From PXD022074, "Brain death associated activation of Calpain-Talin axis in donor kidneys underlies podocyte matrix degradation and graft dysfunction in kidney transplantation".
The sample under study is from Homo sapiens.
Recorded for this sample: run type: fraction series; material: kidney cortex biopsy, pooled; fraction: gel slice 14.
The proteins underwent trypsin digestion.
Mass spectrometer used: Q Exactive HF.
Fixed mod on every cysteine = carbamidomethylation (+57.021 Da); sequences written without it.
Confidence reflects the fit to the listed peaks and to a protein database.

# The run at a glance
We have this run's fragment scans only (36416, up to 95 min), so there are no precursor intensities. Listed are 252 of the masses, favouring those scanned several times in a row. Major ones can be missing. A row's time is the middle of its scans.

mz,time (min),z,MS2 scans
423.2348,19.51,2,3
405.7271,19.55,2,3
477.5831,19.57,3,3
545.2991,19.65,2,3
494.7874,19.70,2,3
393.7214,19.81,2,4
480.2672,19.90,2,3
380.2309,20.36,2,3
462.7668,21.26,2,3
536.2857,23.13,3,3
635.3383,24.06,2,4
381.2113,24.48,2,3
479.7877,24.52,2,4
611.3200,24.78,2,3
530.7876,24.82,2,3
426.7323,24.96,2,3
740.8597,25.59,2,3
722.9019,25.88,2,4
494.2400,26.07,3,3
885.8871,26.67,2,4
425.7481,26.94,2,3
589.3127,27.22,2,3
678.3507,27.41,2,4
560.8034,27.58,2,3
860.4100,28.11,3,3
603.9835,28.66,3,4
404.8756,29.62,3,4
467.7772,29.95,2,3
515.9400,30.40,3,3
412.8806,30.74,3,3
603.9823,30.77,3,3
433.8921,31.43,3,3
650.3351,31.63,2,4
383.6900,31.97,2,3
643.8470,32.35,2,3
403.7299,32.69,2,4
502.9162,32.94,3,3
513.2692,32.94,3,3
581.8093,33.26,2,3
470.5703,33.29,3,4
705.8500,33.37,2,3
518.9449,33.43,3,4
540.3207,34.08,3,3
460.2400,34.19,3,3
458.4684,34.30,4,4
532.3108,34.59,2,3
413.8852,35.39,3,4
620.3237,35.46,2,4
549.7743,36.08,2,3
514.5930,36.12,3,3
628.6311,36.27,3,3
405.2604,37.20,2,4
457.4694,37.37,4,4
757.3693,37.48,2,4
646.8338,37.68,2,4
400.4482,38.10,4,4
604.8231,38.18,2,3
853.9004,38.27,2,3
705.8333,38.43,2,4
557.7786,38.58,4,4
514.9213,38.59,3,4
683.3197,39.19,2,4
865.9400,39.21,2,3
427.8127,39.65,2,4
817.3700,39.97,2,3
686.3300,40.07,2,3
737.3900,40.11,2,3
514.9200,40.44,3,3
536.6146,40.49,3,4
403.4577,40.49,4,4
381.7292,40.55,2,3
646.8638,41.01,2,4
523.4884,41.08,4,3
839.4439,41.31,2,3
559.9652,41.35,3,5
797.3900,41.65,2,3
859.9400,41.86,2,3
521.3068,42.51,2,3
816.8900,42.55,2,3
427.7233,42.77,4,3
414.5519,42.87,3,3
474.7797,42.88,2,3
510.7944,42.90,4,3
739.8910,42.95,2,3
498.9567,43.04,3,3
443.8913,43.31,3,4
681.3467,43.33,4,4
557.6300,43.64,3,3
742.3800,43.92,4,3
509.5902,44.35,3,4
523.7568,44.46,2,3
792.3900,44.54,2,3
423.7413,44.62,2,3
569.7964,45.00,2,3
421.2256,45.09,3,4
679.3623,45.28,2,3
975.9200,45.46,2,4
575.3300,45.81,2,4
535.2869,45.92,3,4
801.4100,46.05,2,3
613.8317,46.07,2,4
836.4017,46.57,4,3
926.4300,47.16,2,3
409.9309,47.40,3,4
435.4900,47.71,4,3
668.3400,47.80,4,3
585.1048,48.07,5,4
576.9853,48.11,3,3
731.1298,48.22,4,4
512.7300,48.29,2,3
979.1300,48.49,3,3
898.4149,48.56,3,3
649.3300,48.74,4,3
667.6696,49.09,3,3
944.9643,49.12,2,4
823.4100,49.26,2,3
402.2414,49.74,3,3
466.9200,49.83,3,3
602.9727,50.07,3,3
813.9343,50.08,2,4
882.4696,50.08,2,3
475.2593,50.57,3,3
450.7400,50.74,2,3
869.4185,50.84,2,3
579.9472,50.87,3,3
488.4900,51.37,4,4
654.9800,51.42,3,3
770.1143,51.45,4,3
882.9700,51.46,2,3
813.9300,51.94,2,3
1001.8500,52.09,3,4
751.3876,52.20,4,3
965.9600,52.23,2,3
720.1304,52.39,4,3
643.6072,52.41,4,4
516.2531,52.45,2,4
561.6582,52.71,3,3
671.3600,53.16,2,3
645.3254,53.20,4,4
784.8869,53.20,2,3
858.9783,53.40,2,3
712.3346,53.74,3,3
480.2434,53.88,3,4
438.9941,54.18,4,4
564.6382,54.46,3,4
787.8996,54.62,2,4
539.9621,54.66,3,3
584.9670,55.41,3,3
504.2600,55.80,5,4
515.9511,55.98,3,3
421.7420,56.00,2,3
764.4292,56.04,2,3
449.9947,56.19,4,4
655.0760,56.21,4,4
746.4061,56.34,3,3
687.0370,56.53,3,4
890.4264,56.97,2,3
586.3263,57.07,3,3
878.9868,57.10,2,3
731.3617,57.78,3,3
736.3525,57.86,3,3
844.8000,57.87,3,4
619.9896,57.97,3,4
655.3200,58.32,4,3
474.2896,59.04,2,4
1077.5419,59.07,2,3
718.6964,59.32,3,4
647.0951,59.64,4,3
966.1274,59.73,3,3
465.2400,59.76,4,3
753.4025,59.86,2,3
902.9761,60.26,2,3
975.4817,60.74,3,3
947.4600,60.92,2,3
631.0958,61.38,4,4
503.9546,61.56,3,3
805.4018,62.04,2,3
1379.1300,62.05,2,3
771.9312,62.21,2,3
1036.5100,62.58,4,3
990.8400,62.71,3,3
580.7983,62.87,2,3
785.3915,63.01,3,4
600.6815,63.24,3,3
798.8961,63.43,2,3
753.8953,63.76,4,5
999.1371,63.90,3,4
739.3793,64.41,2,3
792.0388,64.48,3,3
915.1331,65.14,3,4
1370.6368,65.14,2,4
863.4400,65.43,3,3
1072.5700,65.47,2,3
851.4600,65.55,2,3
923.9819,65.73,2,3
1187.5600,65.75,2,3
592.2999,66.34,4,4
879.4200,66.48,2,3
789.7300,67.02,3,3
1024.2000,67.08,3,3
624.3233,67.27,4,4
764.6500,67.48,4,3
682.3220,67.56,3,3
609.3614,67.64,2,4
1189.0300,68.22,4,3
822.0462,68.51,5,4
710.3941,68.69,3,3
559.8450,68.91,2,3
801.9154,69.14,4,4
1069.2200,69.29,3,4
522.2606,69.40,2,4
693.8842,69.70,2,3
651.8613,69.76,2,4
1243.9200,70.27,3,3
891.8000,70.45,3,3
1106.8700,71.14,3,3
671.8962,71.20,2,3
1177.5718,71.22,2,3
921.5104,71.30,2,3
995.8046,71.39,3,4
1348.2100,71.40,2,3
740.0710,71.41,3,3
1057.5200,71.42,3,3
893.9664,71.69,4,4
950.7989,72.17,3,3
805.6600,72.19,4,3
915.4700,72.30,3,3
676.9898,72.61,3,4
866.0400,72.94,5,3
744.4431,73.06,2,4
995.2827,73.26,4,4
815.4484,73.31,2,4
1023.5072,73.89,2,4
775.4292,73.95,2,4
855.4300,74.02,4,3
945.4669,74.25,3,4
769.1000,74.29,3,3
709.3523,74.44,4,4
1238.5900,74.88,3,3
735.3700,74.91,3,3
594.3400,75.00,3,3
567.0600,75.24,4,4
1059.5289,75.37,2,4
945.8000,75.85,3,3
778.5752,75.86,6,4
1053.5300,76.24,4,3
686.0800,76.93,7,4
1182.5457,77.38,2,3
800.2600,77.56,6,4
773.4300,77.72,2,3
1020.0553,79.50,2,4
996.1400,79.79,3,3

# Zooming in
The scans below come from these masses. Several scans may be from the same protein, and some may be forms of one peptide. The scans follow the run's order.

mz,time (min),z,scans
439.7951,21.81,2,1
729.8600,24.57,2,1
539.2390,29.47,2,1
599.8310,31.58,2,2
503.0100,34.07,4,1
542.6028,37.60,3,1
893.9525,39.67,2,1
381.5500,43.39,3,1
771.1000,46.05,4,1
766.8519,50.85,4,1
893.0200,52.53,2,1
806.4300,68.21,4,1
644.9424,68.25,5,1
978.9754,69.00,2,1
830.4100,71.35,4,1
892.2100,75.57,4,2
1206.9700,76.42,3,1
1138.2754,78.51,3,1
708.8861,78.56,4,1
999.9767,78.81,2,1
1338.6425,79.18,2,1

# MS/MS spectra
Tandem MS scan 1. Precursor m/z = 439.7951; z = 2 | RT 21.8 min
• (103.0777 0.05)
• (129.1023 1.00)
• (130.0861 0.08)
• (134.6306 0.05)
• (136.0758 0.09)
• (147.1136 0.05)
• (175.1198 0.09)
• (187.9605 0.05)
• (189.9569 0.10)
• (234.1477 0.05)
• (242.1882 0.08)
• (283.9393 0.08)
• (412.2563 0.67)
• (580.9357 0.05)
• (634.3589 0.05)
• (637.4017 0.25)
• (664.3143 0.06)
Proposed peptide: KLPKPPAK
Certainty: 90%
Not ruled out: none close
From: Signal-transducing adaptor protein 2 (STAP2, Q9UGK3)
Peak identities: y1-H2O = 129.1023 | y1-NH3 = 130.0861 | y1 = 147.1136 | b2 = 242.1882 | y4 = 412.2563 | y6 = 637.4017

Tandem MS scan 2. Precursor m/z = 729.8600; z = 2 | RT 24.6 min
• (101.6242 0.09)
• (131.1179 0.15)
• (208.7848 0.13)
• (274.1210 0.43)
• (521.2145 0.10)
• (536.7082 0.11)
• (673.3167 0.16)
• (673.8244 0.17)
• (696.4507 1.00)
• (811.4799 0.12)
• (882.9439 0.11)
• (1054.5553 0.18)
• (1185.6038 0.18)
Proposed peptide: ICMNEDPAKRPK
Certainty: 90%
Not ruled out: none close
From: Scaffold protein ILK (ILK, Q13418)
Peak identities: b2 = 274.1210 | y11 2+ = 673.3167 | y11 2+ isotope = 673.8244 | y6 = 696.4507 | y7 = 811.4799 | y9 = 1054.5553 | y10 = 1185.6038

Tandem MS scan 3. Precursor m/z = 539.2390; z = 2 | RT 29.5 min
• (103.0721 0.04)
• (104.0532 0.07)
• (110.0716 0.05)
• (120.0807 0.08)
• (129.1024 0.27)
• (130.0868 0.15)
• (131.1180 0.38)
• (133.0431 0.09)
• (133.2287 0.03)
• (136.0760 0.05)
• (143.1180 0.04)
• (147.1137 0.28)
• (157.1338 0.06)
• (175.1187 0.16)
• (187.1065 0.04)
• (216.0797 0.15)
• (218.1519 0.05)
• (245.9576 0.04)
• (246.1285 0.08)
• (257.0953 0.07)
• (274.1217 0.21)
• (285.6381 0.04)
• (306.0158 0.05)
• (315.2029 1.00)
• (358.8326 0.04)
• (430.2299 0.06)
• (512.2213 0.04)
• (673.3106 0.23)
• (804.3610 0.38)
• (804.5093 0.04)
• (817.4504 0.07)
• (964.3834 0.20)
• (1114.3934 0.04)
Against scan 2, the neutral mass is about 381.24 Da lighter. Recurring here: scan 2's b2. Moved by the same mass: that scan's y6 to 315.2029 (y3 here), y7 to 430.2299 (y4 here), y9 to 673.3106 (y6 here), y10 to 804.3610 (y7 here).
Proposed peptide: ICMNEDPAK
Certainty: 99%
Not ruled out: none close
From: Scaffold protein ILK (ILK, Q13418)
Peak identities: M immonium = 104.0532 | y1-H2O = 129.1024 | y1-NH3 = 130.0868 | C(cam) immonium = 133.0431 | y1 = 147.1137 | y2 = 218.1519 | a2 = 246.1285 | b2 = 274.1217 | y3 = 315.2029 | y4 = 430.2299 | y6 = 673.3106 | y7 = 804.3610 | y8 = 964.3834

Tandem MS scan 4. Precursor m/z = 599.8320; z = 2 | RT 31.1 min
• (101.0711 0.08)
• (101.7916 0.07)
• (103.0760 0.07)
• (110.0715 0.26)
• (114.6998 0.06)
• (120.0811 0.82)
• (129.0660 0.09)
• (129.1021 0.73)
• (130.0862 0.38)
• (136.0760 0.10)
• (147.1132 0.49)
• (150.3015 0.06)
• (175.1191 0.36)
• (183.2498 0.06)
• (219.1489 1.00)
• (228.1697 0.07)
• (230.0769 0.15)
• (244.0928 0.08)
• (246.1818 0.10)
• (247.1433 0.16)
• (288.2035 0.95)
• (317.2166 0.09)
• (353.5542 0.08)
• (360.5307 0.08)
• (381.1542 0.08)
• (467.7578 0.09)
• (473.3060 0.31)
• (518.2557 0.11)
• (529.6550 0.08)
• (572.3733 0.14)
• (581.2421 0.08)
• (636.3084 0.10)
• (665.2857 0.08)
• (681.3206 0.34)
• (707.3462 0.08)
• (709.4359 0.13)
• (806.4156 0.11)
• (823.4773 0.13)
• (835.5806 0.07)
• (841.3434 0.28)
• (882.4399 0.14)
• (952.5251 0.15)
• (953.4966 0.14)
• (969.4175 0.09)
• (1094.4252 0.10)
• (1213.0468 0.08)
Proposed peptide: FVENHVGVAVK
Certainty: 99%
Not ruled out: none close
From: Adenylosuccinate synthetase isozyme 1 (ADSS1, Q8N142)
Peak identities: H immonium = 110.0715 | F immonium = 120.0811 | y1-H2O = 129.1021 | y1-NH3 = 130.0862 | y1 = 147.1132 | a2 = 219.1489 | y2-H2O = 228.1697 | internal-EN = 244.0928 | y2 = 246.1818 | b2 = 247.1433 | y3 = 317.2166 | internal-ENH = 381.1542 | y9-H2O 2+ = 467.7578 | y5 = 473.3060 | y6 = 572.3733 | y7 = 709.4359 | y8 = 823.4773 | b8 = 882.4399 | y9 = 952.5251 | b9 = 953.4966

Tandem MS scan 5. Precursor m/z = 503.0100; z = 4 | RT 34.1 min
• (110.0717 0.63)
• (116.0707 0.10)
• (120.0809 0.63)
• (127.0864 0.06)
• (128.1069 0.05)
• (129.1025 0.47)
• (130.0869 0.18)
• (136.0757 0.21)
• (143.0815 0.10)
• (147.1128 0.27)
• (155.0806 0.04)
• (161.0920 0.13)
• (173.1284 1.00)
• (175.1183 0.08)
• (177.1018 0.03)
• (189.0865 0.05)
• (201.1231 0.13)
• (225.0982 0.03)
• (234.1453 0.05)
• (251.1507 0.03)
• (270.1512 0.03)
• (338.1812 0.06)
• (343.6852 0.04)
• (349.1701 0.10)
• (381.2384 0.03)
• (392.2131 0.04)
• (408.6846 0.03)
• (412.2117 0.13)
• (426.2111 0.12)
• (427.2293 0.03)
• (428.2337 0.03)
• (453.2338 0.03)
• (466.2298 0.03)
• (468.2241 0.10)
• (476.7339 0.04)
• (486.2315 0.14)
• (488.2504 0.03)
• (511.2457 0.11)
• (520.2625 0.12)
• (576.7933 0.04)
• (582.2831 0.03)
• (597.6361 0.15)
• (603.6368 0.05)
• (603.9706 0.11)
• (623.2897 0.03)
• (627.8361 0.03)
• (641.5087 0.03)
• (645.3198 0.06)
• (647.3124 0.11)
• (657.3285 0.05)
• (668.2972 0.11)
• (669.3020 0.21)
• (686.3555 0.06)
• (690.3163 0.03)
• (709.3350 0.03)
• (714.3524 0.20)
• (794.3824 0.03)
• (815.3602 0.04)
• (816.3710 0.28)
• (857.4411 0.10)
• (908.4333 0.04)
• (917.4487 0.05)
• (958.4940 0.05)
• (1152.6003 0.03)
Proposed peptide: SLPDRTPFHTSLHQGTSK
Certainty: 90%
Not ruled out: none close
From: Dematin (DMTN, Q08495)
Peak identities: H immonium = 110.0717 | F immonium = 120.0809 | y1-H2O = 129.1025 | y1-NH3 = 130.0869 | y1 = 147.1128 | internal-TS-CO = 161.0920 | a2 = 173.1284 | internal-TS = 189.0865 | b2 = 201.1231 | y2 = 234.1453 | internal-LH = 251.1507 | internal-SLH = 338.1812 | y4 = 392.2131 | y5 = 520.2625 | b10 2+ = 576.7933 | y16 3+ = 603.6368 | y16 3+ isotope = 603.9706 | y6 = 657.3285 | internal-PDRTPF = 714.3524 | y8 = 857.4411 | y9 = 958.4940 | b10 = 1152.6003
Likely co-fragmented peptide: KGPSGYGFNLHSDK/3 at m/z 502.92, with y3 = 349.1701 | b5 = 427.2293 | y4 = 486.2315 | b7 = 647.3124 | b8 = 794.3824 | y8 = 917.4487

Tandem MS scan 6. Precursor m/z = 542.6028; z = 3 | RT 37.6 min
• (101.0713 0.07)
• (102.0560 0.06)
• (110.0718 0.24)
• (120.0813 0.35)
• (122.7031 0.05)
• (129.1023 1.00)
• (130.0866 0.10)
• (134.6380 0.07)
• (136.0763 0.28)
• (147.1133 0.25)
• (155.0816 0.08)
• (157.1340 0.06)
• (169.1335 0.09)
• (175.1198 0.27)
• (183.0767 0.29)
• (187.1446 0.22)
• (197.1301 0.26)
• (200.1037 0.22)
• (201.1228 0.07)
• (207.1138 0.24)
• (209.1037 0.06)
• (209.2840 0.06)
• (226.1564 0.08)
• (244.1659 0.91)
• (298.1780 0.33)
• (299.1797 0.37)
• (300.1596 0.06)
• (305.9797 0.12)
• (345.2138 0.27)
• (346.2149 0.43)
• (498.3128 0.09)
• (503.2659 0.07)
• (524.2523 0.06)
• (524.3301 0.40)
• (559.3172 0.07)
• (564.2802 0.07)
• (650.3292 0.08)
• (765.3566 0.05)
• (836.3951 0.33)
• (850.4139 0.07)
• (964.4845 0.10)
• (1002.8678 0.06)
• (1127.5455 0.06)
Proposed peptide: AQADIYKADFQAER
Certainty: 99%
Not ruled out: none close
From: NF-kappa-B essential modulator (IKBKG, Q9Y6K9)
Peak identities: Q immonium = 101.0713 | E immonium = 102.0560 | F immonium = 120.0813 | Y immonium = 136.0763 | y1 = 175.1198 | b2-NH3 = 183.0767 | b2 = 200.1037 | internal-ADI = 300.1596 | y9 2+ = 564.2802 | y5 = 650.3292 | y6 = 765.3566 | y7 = 836.3951 | y8 = 964.4845 | y9 = 1127.5455

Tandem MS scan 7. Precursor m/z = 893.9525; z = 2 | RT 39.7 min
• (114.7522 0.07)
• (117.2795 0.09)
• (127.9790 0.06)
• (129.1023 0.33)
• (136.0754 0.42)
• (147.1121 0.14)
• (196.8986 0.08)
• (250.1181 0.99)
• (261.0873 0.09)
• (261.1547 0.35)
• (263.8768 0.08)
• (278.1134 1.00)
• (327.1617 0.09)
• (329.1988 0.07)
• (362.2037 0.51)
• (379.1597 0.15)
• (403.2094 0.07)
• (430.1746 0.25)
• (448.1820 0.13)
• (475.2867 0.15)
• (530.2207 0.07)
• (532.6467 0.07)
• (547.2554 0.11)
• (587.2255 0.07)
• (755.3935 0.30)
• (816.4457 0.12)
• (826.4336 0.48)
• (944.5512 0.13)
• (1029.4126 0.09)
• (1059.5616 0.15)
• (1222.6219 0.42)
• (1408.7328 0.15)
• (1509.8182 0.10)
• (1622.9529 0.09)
Proposed peptide: NYTSVYDKNNLLTNK
Certainty: 99%
Not ruled out: none close
From: Guanine deaminase (GDA, Q9Y2T3)
Peak identities: y1-H2O = 129.1023 | Y immonium = 136.0754 | y1 = 147.1121 | a2 = 250.1181 | b2-NH3 = 261.0873 | y2 = 261.1547 | b2 = 278.1134 | y3 = 362.2037 | b3 = 379.1597 | b4-H2O = 448.1820 | y4 = 475.2867 | b5-H2O = 547.2554 | y13 2+ = 755.3935 | y7 = 816.4457 | y8 = 944.5512 | y9 = 1059.5616 | y10 = 1222.6219 | y12 = 1408.7328

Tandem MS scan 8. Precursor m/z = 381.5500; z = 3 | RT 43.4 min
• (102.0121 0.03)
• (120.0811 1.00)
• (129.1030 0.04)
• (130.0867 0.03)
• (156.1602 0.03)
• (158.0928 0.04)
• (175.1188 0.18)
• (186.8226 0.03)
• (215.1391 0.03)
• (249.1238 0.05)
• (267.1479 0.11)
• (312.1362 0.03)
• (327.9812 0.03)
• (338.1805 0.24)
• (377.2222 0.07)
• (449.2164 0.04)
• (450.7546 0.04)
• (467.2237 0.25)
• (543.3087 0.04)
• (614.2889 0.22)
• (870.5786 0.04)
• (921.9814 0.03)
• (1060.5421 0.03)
Proposed peptide: GKKLTFEYR as its M+1 isotope
Certainty: 99%
Not ruled out: none close
From: Serine/threonine-protein phosphatase 2A activator (PTPA, Q15257)
Peak identities: F immonium = 120.0811 | y1-NH3 = 158.0928 | y1 = 175.1188 | internal-LT = 215.1391 | internal-TF = 249.1238 | y2 = 338.1805 | y3-H2O = 449.2164 | y3 = 467.2237 | y4 = 614.2889

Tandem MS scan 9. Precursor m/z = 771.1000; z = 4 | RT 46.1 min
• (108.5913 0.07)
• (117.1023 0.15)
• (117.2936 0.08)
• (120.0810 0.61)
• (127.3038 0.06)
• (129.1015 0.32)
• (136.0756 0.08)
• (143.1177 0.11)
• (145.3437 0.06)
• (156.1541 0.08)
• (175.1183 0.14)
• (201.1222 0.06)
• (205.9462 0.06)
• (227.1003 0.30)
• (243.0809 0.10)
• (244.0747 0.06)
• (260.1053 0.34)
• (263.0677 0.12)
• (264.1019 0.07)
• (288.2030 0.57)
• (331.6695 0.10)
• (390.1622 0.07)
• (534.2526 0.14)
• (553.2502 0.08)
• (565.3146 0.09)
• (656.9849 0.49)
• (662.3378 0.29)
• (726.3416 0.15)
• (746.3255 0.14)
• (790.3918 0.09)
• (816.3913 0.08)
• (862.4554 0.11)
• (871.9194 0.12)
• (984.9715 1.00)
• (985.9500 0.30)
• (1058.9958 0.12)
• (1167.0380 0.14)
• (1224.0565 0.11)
Proposed peptide: VCM[Oxidation]DLNDTFPEYKETTEESIKETER as its M+1 isotope
Certainty: 65%
Not ruled out: VCM[Oxidation]DLN[Deamidated]DTFPEYKETTEESIKETER [25%]
From: Guanine deaminase (GDA, Q9Y2T3)
Peak identities under the best match: F immonium = 120.0810 | Y immonium = 136.0756 | y1 = 175.1183 | internal-SI = 201.1222 | internal-PE = 227.1003 | b2 = 260.1053 | internal-M[Oxidation]D = 263.0677 | internal-PEY = 390.1622 | y4 = 534.2526 | y16 3+ = 656.9849 | y5 = 662.3378 | y12 2+ = 726.3416 | y13 2+ = 790.3918 | y7 = 862.4554 | y14 2+ = 871.9194 | y16 2+ = 984.9715

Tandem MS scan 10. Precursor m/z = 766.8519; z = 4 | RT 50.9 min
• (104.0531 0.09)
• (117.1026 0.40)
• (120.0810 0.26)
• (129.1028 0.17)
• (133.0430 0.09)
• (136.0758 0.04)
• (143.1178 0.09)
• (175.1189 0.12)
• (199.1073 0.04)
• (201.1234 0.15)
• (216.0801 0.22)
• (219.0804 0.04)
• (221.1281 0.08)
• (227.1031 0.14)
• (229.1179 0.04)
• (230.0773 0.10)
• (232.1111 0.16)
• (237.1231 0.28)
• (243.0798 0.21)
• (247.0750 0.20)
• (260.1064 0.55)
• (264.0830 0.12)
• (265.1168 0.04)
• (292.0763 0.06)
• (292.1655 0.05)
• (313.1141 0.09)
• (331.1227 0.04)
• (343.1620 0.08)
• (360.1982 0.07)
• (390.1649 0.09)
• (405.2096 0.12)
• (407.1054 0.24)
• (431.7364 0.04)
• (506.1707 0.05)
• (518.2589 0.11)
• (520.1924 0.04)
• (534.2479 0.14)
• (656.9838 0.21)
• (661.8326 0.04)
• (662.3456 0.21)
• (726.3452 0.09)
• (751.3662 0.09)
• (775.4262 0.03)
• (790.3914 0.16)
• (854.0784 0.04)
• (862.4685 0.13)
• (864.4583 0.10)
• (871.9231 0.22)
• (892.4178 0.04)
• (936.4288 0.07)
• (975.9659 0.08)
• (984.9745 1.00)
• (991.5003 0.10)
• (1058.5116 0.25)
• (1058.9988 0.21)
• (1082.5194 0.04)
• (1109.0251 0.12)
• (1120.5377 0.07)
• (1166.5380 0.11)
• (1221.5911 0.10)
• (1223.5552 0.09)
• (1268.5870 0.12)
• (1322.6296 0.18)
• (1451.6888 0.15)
Proposed peptide: VCMDLNDTFPEYKETTEESIKETER
Certainty: 99%
Not ruled out: none close
From: Guanine deaminase (GDA, Q9Y2T3)
Peak identities: M immonium = 104.0531 | F immonium = 120.0810 | C(cam) immonium = 133.0430 | Y immonium = 136.0758 | y1 = 175.1189 | internal-PE-CO = 199.1073 | internal-SI = 201.1234 | internal-MD-CO = 219.0804 | internal-PE = 227.1031 | internal-DL = 229.1179 | internal-ND = 230.0773 | a2 = 232.1111 | internal-MD = 247.0750 | b2 = 260.1064 | internal-CM-CO = 264.0830 | internal-CM = 292.0763 | internal-YK = 292.1655 | internal-NDT-H2O = 313.1141 | internal-NDT = 331.1227 | internal-DLN = 343.1620 | internal-PEY = 390.1649 | y3 = 405.2096 | internal-CMD = 407.1054 | y7 2+ = 431.7364 | b4 = 506.1707 | internal-PEYK = 518.2589 | y4 = 534.2479 | y16 3+ = 656.9838 | y11 2+ = 661.8326 | y5 = 662.3456 | y12 2+ = 726.3452 | y6 = 775.4262 | y13 2+ = 790.3914 | y7 = 862.4685 | y14 2+ = 871.9231 | y15 2+ = 936.4288 | y16-H2O 2+ = 975.9659 | y16 2+ = 984.9745 | y8 = 991.5003 | y17 2+ = 1058.5116 | y18 2+ = 1109.0251 | y9 = 1120.5377 | y19 2+ = 1166.5380 | y10 = 1221.5911 | y20 2+ = 1223.5552 | y11 = 1322.6296 | y12 = 1451.6888

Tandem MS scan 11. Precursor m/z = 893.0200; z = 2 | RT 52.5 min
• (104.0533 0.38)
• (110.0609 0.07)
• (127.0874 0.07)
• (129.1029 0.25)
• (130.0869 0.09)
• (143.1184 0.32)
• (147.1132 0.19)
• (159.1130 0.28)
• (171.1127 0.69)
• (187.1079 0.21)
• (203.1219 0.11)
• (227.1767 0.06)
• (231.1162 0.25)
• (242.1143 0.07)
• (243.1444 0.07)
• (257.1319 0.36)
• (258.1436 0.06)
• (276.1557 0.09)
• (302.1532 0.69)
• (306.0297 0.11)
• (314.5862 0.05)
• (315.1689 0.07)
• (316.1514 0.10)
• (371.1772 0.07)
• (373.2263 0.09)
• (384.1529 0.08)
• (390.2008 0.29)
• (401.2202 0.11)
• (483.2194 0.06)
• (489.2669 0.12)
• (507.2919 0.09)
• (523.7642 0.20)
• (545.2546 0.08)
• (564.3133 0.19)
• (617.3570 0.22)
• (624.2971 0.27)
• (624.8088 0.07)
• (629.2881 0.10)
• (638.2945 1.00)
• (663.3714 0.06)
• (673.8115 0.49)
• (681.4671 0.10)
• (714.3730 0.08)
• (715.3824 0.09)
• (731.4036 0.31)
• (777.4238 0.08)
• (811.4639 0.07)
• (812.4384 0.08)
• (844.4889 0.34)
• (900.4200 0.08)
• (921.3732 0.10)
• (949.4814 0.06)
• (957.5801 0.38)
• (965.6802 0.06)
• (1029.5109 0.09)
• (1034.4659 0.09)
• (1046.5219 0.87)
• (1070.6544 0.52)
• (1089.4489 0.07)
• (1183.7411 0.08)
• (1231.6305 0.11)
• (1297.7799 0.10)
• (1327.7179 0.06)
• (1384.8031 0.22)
Proposed peptide: AVMVSNILLINKVNEK
Certainty: 99%
Not ruled out: none close
From: Guanine deaminase (GDA, Q9Y2T3)
Peak identities: M immonium = 104.0533 | y1-H2O = 129.1029 | y1-NH3 = 130.0869 | a2 = 143.1184 | y1 = 147.1132 | internal-VS-CO = 159.1130 | b2 = 171.1127 | internal-VS = 187.1079 | internal-VM-CO = 203.1219 | internal-IL = 227.1767 | internal-VM = 231.1162 | internal-NK = 243.1444 | y2-H2O = 258.1436 | y2 = 276.1557 | b3 = 302.1532 | internal-SNI = 315.1689 | a4 = 373.2263 | y3 = 390.2008 | b4 = 401.2202 | y4 = 489.2669 | y5 = 617.3570 | y6-NH3 = 714.3730 | b7 = 715.3824 | y6 = 731.4036 | b15-NH3 2+ = 811.4639 | y7 = 844.4889 | y8 = 957.5801 | y9 = 1070.6544 | y10 = 1183.7411 | y11 = 1297.7799 | y12 = 1384.8031

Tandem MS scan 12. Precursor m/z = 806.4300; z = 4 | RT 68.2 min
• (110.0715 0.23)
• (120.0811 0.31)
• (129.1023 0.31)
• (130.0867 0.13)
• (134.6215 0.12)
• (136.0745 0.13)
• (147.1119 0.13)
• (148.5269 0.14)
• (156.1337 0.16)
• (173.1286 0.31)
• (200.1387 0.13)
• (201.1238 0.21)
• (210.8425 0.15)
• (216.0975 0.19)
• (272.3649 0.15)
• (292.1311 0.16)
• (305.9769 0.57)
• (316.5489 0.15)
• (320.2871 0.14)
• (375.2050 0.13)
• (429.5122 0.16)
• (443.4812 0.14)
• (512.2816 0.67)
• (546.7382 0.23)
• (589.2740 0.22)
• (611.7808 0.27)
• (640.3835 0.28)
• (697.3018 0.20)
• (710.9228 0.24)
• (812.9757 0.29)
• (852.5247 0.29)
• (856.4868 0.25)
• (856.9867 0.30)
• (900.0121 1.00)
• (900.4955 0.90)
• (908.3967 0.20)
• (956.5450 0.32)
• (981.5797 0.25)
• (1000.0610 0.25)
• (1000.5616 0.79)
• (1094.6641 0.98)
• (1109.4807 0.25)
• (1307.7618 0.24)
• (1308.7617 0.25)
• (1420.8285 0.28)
Proposed peptide: GASIAHCPNSNLSLSSGFLNVLEVLKHEVK as its M+2 isotope
Certainty: 98%
Not ruled out: none close
From: Guanine deaminase (GDA, Q9Y2T3)
Peak identities: H immonium = 110.0715 | F immonium = 120.0811 | y1-H2O = 129.1023 | y1-NH3 = 130.0867 | y1 = 147.1119 | internal-SI-CO = 173.1286 | internal-SI = 201.1238 | b3 = 216.0975 | y4 = 512.2816 | b11-NH3 2+ = 546.7382 | b12 2+ = 611.7808 | y5 = 640.3835 | b7 = 697.3018 | y12 2+ = 710.9228 | y14 2+ = 812.9757 | y7 = 852.5247 | y15 2+ = 856.4868 | y15 2+ isotope = 856.9867 | y16 2+ = 900.0121 | b9 = 908.3967 | y17 2+ = 956.5450 | y8 = 981.5797 | y18 2+ = 1000.0610 | y18 2+ isotope = 1000.5616 | y9 = 1094.6641 | b11 = 1109.4807 | y11 = 1307.7618 | y11 isotope = 1308.7617 | y12 = 1420.8285

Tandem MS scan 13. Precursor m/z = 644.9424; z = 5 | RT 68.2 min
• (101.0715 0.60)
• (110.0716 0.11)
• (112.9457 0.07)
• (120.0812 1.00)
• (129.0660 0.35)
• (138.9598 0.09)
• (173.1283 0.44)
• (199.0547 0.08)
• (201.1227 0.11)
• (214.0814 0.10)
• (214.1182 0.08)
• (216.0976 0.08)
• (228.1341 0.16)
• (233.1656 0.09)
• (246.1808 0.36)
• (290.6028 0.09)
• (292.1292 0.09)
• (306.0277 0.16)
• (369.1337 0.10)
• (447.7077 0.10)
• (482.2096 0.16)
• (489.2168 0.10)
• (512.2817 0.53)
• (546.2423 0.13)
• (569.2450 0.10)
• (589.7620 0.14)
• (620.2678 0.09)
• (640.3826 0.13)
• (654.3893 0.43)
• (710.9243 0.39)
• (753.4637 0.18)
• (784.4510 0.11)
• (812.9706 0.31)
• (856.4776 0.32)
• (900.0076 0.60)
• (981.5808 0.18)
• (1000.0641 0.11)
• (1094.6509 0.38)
Proposed peptide: GASIAHCPNSNLSLSSGFLNVLEVLKHEVK
Certainty: 99%
Not ruled out: none close
From: Guanine deaminase (GDA, Q9Y2T3)
Peak identities: a2 = 101.0715 | H immonium = 110.0716 | F immonium = 120.0812 | b2 = 129.0660 | internal-SI-CO = 173.1283 | internal-SI = 201.1227 | internal-NV = 214.1182 | b3 = 216.0976 | internal-NL = 228.1341 | y2 = 246.1808 | internal-SGF = 292.1292 | internal-AHC = 369.1337 | b10-H2O 2+ = 489.2168 | y4 = 512.2817 | b11-H2O 2+ = 546.2423 | y5 = 640.3826 | y11 2+ = 654.3893 | y12 2+ = 710.9243 | y6 = 753.4637 | y13 2+ = 784.4510 | y14 2+ = 812.9706 | y15 2+ = 856.4776 | y16 2+ = 900.0076 | y8 = 981.5808 | y18 2+ = 1000.0641 | y9 = 1094.6509

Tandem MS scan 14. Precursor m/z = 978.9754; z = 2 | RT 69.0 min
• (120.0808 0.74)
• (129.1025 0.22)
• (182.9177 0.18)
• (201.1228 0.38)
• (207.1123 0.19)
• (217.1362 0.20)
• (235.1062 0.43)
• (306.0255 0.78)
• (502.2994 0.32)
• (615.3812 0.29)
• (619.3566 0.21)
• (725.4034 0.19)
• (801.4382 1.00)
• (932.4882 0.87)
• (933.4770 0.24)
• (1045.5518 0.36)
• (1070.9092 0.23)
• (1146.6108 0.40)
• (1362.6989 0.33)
Proposed peptide: FSLSCSETLMGELGNIAK
Certainty: 90%
Not ruled out: none close
From: Guanine deaminase (GDA, Q9Y2T3)
Peak identities: F immonium = 120.0808 | y1-H2O = 129.1025 | y2-NH3 = 201.1228 | a2 = 207.1123 | b2 = 235.1062 | y5 = 502.2994 | y6 = 615.3812 | y8 = 801.4382 | y9 = 932.4882 | y10 = 1045.5518 | y11 = 1146.6108 | y13 = 1362.6989

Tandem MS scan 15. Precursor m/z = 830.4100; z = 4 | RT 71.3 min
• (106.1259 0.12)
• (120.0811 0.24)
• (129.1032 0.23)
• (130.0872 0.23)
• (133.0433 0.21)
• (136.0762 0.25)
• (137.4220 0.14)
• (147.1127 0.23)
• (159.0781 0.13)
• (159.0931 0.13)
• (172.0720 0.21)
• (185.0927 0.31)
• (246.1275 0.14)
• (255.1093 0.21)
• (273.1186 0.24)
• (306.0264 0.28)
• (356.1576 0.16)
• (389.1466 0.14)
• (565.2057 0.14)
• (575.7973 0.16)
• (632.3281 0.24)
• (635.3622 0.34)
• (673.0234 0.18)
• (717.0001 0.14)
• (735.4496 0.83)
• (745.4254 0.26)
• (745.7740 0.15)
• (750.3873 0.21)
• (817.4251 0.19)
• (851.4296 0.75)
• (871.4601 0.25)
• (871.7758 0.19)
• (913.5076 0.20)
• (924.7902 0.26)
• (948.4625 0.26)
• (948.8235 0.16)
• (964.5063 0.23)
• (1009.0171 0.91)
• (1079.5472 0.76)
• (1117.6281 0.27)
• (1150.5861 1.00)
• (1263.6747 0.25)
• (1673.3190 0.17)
Proposed peptide: NGTTTACYFATIHTDSSLLLADITDKFGQR as its M+1 isotope
Certainty: 90%
Not ruled out: none close
From: Guanine deaminase (GDA, Q9Y2T3)
Peak identities: F immonium = 120.0811 | C(cam) immonium = 133.0433 | Y immonium = 136.0762 | internal-GT = 159.0781 | b2 = 172.0720 | b3-H2O = 255.1093 | b3 = 273.1186 | b4-H2O = 356.1576 | y10 2+ = 575.7973 | y11 2+ = 632.3281 | y5 = 635.3622 | y18 3+ = 673.0234 | y13 2+ = 745.4254 | y6 = 750.3873 | y7 = 851.4296 | y23 3+ = 871.4601 | y24 3+ = 924.7902 | y25 3+ = 948.4625 | y8 = 964.5063 | y18 2+ = 1009.0171 | y9 = 1079.5472 | y10 = 1150.5861 | y11 = 1263.6747

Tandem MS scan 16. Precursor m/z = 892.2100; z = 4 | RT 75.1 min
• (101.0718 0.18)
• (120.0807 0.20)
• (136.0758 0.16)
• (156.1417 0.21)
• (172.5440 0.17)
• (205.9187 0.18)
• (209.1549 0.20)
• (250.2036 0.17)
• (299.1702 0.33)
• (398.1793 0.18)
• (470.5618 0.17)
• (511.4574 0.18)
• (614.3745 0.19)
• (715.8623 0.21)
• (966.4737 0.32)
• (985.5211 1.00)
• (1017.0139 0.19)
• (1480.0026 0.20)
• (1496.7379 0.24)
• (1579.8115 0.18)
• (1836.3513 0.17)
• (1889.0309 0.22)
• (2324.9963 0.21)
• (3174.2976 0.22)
Proposed peptide: no peptide assigned

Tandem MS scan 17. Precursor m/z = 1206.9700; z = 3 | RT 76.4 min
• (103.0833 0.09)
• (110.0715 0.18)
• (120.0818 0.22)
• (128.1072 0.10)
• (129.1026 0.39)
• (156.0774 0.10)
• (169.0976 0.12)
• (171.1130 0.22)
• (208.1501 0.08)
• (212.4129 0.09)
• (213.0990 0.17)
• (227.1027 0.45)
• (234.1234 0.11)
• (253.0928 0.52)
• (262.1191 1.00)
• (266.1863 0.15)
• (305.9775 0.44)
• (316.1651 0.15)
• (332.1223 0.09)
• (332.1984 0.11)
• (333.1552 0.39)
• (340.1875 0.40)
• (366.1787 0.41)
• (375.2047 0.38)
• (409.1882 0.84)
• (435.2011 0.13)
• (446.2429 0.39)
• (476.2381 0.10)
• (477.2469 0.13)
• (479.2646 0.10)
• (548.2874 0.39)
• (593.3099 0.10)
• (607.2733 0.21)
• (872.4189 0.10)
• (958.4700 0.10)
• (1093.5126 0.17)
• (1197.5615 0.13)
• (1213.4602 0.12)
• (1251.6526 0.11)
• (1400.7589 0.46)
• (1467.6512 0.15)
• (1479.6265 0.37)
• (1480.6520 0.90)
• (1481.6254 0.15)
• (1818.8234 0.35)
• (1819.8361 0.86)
Proposed peptide: no confident match

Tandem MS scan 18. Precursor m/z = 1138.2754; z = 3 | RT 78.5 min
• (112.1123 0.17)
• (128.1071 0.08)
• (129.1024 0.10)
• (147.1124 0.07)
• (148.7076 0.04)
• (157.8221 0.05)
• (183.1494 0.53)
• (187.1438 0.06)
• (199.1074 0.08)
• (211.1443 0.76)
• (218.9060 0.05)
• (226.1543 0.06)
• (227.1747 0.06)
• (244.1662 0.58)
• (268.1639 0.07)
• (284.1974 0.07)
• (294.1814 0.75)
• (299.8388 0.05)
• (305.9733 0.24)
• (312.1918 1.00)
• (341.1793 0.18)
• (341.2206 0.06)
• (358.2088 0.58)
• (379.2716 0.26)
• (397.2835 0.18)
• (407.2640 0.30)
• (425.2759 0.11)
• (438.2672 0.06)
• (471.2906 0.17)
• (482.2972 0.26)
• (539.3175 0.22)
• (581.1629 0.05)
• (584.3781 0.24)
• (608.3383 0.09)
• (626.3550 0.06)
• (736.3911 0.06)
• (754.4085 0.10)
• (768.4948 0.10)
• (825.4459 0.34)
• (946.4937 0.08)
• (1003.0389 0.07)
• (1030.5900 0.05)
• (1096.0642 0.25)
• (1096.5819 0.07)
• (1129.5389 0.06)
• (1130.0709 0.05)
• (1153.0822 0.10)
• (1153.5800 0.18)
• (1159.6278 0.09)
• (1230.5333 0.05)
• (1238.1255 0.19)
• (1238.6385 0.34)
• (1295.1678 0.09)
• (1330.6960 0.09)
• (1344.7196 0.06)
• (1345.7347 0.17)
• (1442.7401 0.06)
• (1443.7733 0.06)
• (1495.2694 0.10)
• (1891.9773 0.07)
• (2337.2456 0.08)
Proposed peptide: [Delta:H(2)C(2)]-LATLGGSQALGLDGEIGNFEVGKEFDAILINPK
Certainty: 90%
Not ruled out: none close
From: Guanine deaminase (GDA, Q9Y2T3)
Peak identities: a1 = 112.1123 | y1-H2O = 129.1024 | y1 = 147.1124 | a2 = 183.1494 | b2 = 211.1443 | y2-H2O = 226.1543 | internal-IL = 227.1747 | y2 = 244.1662 | a3 = 284.1974 | b3-H2O = 294.1814 | b3 = 312.1918 | y3-NH3 = 341.1793 | internal-LIN = 341.2206 | y3 = 358.2088 | a4 = 397.2835 | b4-H2O = 407.2640 | b4 = 425.2759 | internal-LINP = 438.2672 | y4 = 471.2906 | b5 = 482.2972 | b6 = 539.3175 | y5 = 584.3781 | b7-H2O = 608.3383 | b7 = 626.3550 | b8-H2O = 736.3911 | b8 = 754.4085 | y7 = 768.4948 | b9 = 825.4459 | y9 = 1030.5900 | y21 2+ = 1153.0822 | y21 2+ isotope = 1153.5800 | y10 = 1159.6278 | y23 2+ = 1238.1255

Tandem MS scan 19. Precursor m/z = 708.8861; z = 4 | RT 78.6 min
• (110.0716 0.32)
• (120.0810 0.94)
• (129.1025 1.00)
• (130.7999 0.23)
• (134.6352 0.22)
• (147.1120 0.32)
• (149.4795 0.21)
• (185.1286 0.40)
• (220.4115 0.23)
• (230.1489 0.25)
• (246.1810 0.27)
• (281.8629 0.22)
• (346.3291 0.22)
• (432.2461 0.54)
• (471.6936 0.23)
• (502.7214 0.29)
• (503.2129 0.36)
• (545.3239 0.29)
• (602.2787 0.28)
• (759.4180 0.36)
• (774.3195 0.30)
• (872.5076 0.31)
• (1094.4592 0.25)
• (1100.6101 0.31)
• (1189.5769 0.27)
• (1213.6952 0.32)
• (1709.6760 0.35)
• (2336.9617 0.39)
Proposed peptide: YAHMVN[Deamidated]GFTALALTKLDILDVLGEVK
Certainty: 90%
Not ruled out: none close
From: Adenylosuccinate synthetase isozyme 1 (ADSS1, Q8N142)
Peak identities: H immonium = 110.0716 | F immonium = 120.0810 | y1-H2O = 129.1025 | y1 = 147.1120 | internal-AL = 185.1286 | internal-TK = 230.1489 | y2 = 246.1810 | y4 = 432.2461 | b9-H2O 2+ = 502.7214 | b4 = 503.2129 | y5 = 545.3239 | b5 = 602.2787 | y7 = 759.4180 | b7 = 774.3195 | y8 = 872.5076 | y10 = 1100.6101 | y11 = 1213.6952

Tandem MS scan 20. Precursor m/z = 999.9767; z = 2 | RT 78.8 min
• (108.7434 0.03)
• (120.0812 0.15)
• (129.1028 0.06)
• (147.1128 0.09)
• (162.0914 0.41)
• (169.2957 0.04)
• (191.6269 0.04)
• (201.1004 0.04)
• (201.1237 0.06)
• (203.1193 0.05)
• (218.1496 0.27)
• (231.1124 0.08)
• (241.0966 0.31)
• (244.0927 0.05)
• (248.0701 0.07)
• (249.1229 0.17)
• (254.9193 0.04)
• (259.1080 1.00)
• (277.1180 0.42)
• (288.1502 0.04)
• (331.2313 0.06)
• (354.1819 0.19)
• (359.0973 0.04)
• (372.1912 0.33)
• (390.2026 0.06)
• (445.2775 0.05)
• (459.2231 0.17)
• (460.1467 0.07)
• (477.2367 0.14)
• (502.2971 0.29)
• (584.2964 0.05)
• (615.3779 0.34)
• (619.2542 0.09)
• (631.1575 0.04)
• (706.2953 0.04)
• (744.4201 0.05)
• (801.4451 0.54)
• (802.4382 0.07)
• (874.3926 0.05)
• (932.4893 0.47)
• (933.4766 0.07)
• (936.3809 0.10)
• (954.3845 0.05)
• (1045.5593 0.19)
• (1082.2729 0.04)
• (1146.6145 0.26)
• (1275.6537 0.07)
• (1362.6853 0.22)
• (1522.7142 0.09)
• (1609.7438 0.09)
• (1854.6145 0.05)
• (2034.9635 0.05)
Relative to scan 14, the neutral mass is about 42.00 Da heavier. Recurring here: scan 14's y5, y6, y8, y9, y10, y11 and y13.
Proposed peptide: [Acetyl]-FSLSCSETLMGELGNIAK
Certainty: 80%
Not ruled out: none close
From: Guanine deaminase (GDA, Q9Y2T3), if the peptide is right
Peak identities: F immonium = 120.0812 | y1-H2O = 129.1028 | y1 = 147.1128 | a1 = 162.0914 | y2-NH3 = 201.1237 | y2 = 218.1496 | internal-SC = 248.0701 | a2 = 249.1229 | b2-H2O = 259.1080 | b2 = 277.1180 | y3 = 331.2313 | b3-H2O = 372.1912 | b3 = 390.2026 | y4 = 445.2775 | b4-H2O = 459.2231 | b4 = 477.2367 | y5 = 502.2971 | y6 = 615.3779 | b5-H2O = 619.2542 | b6-H2O = 706.2953 | y7 = 744.4201 | y8 = 801.4451 | y9 = 932.4893 | b8-H2O = 936.3809 | b8 = 954.3845 | y10 = 1045.5593 | y11 = 1146.6145 | y12 = 1275.6537 | y13 = 1362.6853 | y14 = 1522.7142 | y15 = 1609.7438

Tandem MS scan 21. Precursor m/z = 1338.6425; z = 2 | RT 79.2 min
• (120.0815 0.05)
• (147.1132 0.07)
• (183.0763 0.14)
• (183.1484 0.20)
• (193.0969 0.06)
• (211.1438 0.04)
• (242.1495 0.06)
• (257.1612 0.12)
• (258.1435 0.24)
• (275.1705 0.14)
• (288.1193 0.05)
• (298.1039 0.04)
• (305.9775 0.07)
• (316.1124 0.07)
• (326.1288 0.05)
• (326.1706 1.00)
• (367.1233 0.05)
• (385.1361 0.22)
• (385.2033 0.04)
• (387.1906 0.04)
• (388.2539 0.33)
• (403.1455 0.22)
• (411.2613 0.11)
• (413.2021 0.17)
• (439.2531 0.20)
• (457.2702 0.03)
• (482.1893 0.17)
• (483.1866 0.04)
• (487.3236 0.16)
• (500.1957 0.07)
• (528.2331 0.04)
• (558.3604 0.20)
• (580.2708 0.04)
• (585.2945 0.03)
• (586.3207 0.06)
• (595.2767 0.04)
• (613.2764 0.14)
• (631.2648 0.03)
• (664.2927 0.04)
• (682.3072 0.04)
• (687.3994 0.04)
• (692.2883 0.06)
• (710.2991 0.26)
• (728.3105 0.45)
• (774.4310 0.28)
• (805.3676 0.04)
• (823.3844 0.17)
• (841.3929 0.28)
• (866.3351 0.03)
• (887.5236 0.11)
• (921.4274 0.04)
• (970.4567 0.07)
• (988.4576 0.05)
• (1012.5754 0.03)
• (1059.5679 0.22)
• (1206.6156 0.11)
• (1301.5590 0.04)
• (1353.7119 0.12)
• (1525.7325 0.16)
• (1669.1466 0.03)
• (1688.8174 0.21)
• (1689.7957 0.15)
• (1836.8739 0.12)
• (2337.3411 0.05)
Proposed peptide: [Acetyl]-ASDSPIDLFYGDFFGDISEAVIQK
Certainty: 90%
Not ruled out: none close
From: Guanine deaminase (GDA, Q9Y2T3)
Peak identities: F immonium = 120.0815 | y1 = 147.1132 | b2-H2O = 183.0763 | internal-PI-CO = 183.1484 | internal-PI = 211.1438 | internal-IQ = 242.1495 | y2-H2O = 257.1612 | y2-NH3 = 258.1435 | y2 = 275.1705 | a3 = 288.1193 | b3-H2O = 298.1039 | b3 = 316.1124 | internal-PID = 326.1706 | b4-H2O = 385.1361 | y3 = 388.2539 | b4 = 403.1455 | internal-DSPI = 413.2021 | internal-PIDL = 439.2531 | b5-H2O = 482.1893 | internal-FYGD = 483.1866 | y4 = 487.3236 | b5 = 500.1957 | y5 = 558.3604 | internal-PIDLF = 586.3207 | b6-H2O = 595.2767 | b6 = 613.2764 | y6 = 687.3994 | b7-H2O = 710.2991 | b7 = 728.3105 | y7 = 774.4310 | b8-H2O = 823.3844 | b8 = 841.3929 | y8 = 887.5236 | b9-H2O = 970.4567 | b9 = 988.4576 | y10 = 1059.5679 | y11 = 1206.6156 | y12 = 1353.7119 | y14 = 1525.7325 | y15 = 1688.8174

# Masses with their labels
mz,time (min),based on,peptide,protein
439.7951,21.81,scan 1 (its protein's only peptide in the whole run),KLPKPPAK,STAP2 (rests on one peptide)
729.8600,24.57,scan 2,ICMNEDPAKRPK,ILK
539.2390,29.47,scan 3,ICMNEDPAK,ILK
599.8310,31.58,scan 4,FVENHVGVAVK,ADSS1
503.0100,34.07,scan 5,SLPDRTPFHTSLHQGTSK,DMTN
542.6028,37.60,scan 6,AQADIYKADFQAER,IKBKG
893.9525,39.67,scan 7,NYTSVYDKNNLLTNK,GDA
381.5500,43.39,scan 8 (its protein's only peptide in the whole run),GKKLTFEYR as its M+1 isotope,PTPA (rests on one peptide)
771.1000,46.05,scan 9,VCM[Oxidation]DLNDTFPEYKETTEESIKETER as its M+1 isotope (uncertain),GDA
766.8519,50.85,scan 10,VCMDLNDTFPEYKETTEESIKETER,GDA
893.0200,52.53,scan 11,AVMVSNILLINKVNEK,GDA
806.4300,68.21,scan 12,GASIAHCPNSNLSLSSGFLNVLEVLKHEVK as its M+2 isotope,GDA
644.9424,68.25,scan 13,GASIAHCPNSNLSLSSGFLNVLEVLKHEVK,GDA
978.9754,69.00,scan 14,FSLSCSETLMGELGNIAK,GDA
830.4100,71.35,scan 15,NGTTTACYFATIHTDSSLLLADITDKFGQR as its M+1 isotope,GDA
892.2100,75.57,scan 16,unknown,-
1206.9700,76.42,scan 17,unknown,-
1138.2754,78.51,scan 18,[Delta:H(2)C(2)]-LATLGGSQALGLDGEIGNFEVGKEFDAILINPK,GDA
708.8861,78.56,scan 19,YAHMVN[Deamidated]GFTALALTKLDILDVLGEVK,ADSS1
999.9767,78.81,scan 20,[Acetyl]-FSLSCSETLMGELGNIAK (uncertain),"GDA, if the peptide is right"
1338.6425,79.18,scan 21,[Acetyl]-ASDSPIDLFYGDFFGDISEAVIQK,GDA

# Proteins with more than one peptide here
- Scans 2 and 3: 2 peptides of Scaffold protein ILK (ILK, Q13418). These scans cover residues 427-438 of its 452 residues.
- Scans 4 and 19: 2 peptides of Adenylosuccinate synthetase isozyme 1 (ADSS1, Q8N142). These scans cover residues 349-374 and 432-442 of its 457 residues.
- Scans 7, 9, 10, 11, 12, 13, 14, 15, 18 and 21: 8 peptides of Guanine deaminase (GDA, Q9Y2T3). These scans cover residues 134-163, 169-193, 214-231, 260-274, 295-324, 346-361 and 371-427 of its 454 residues. Scan 20 may belong here too.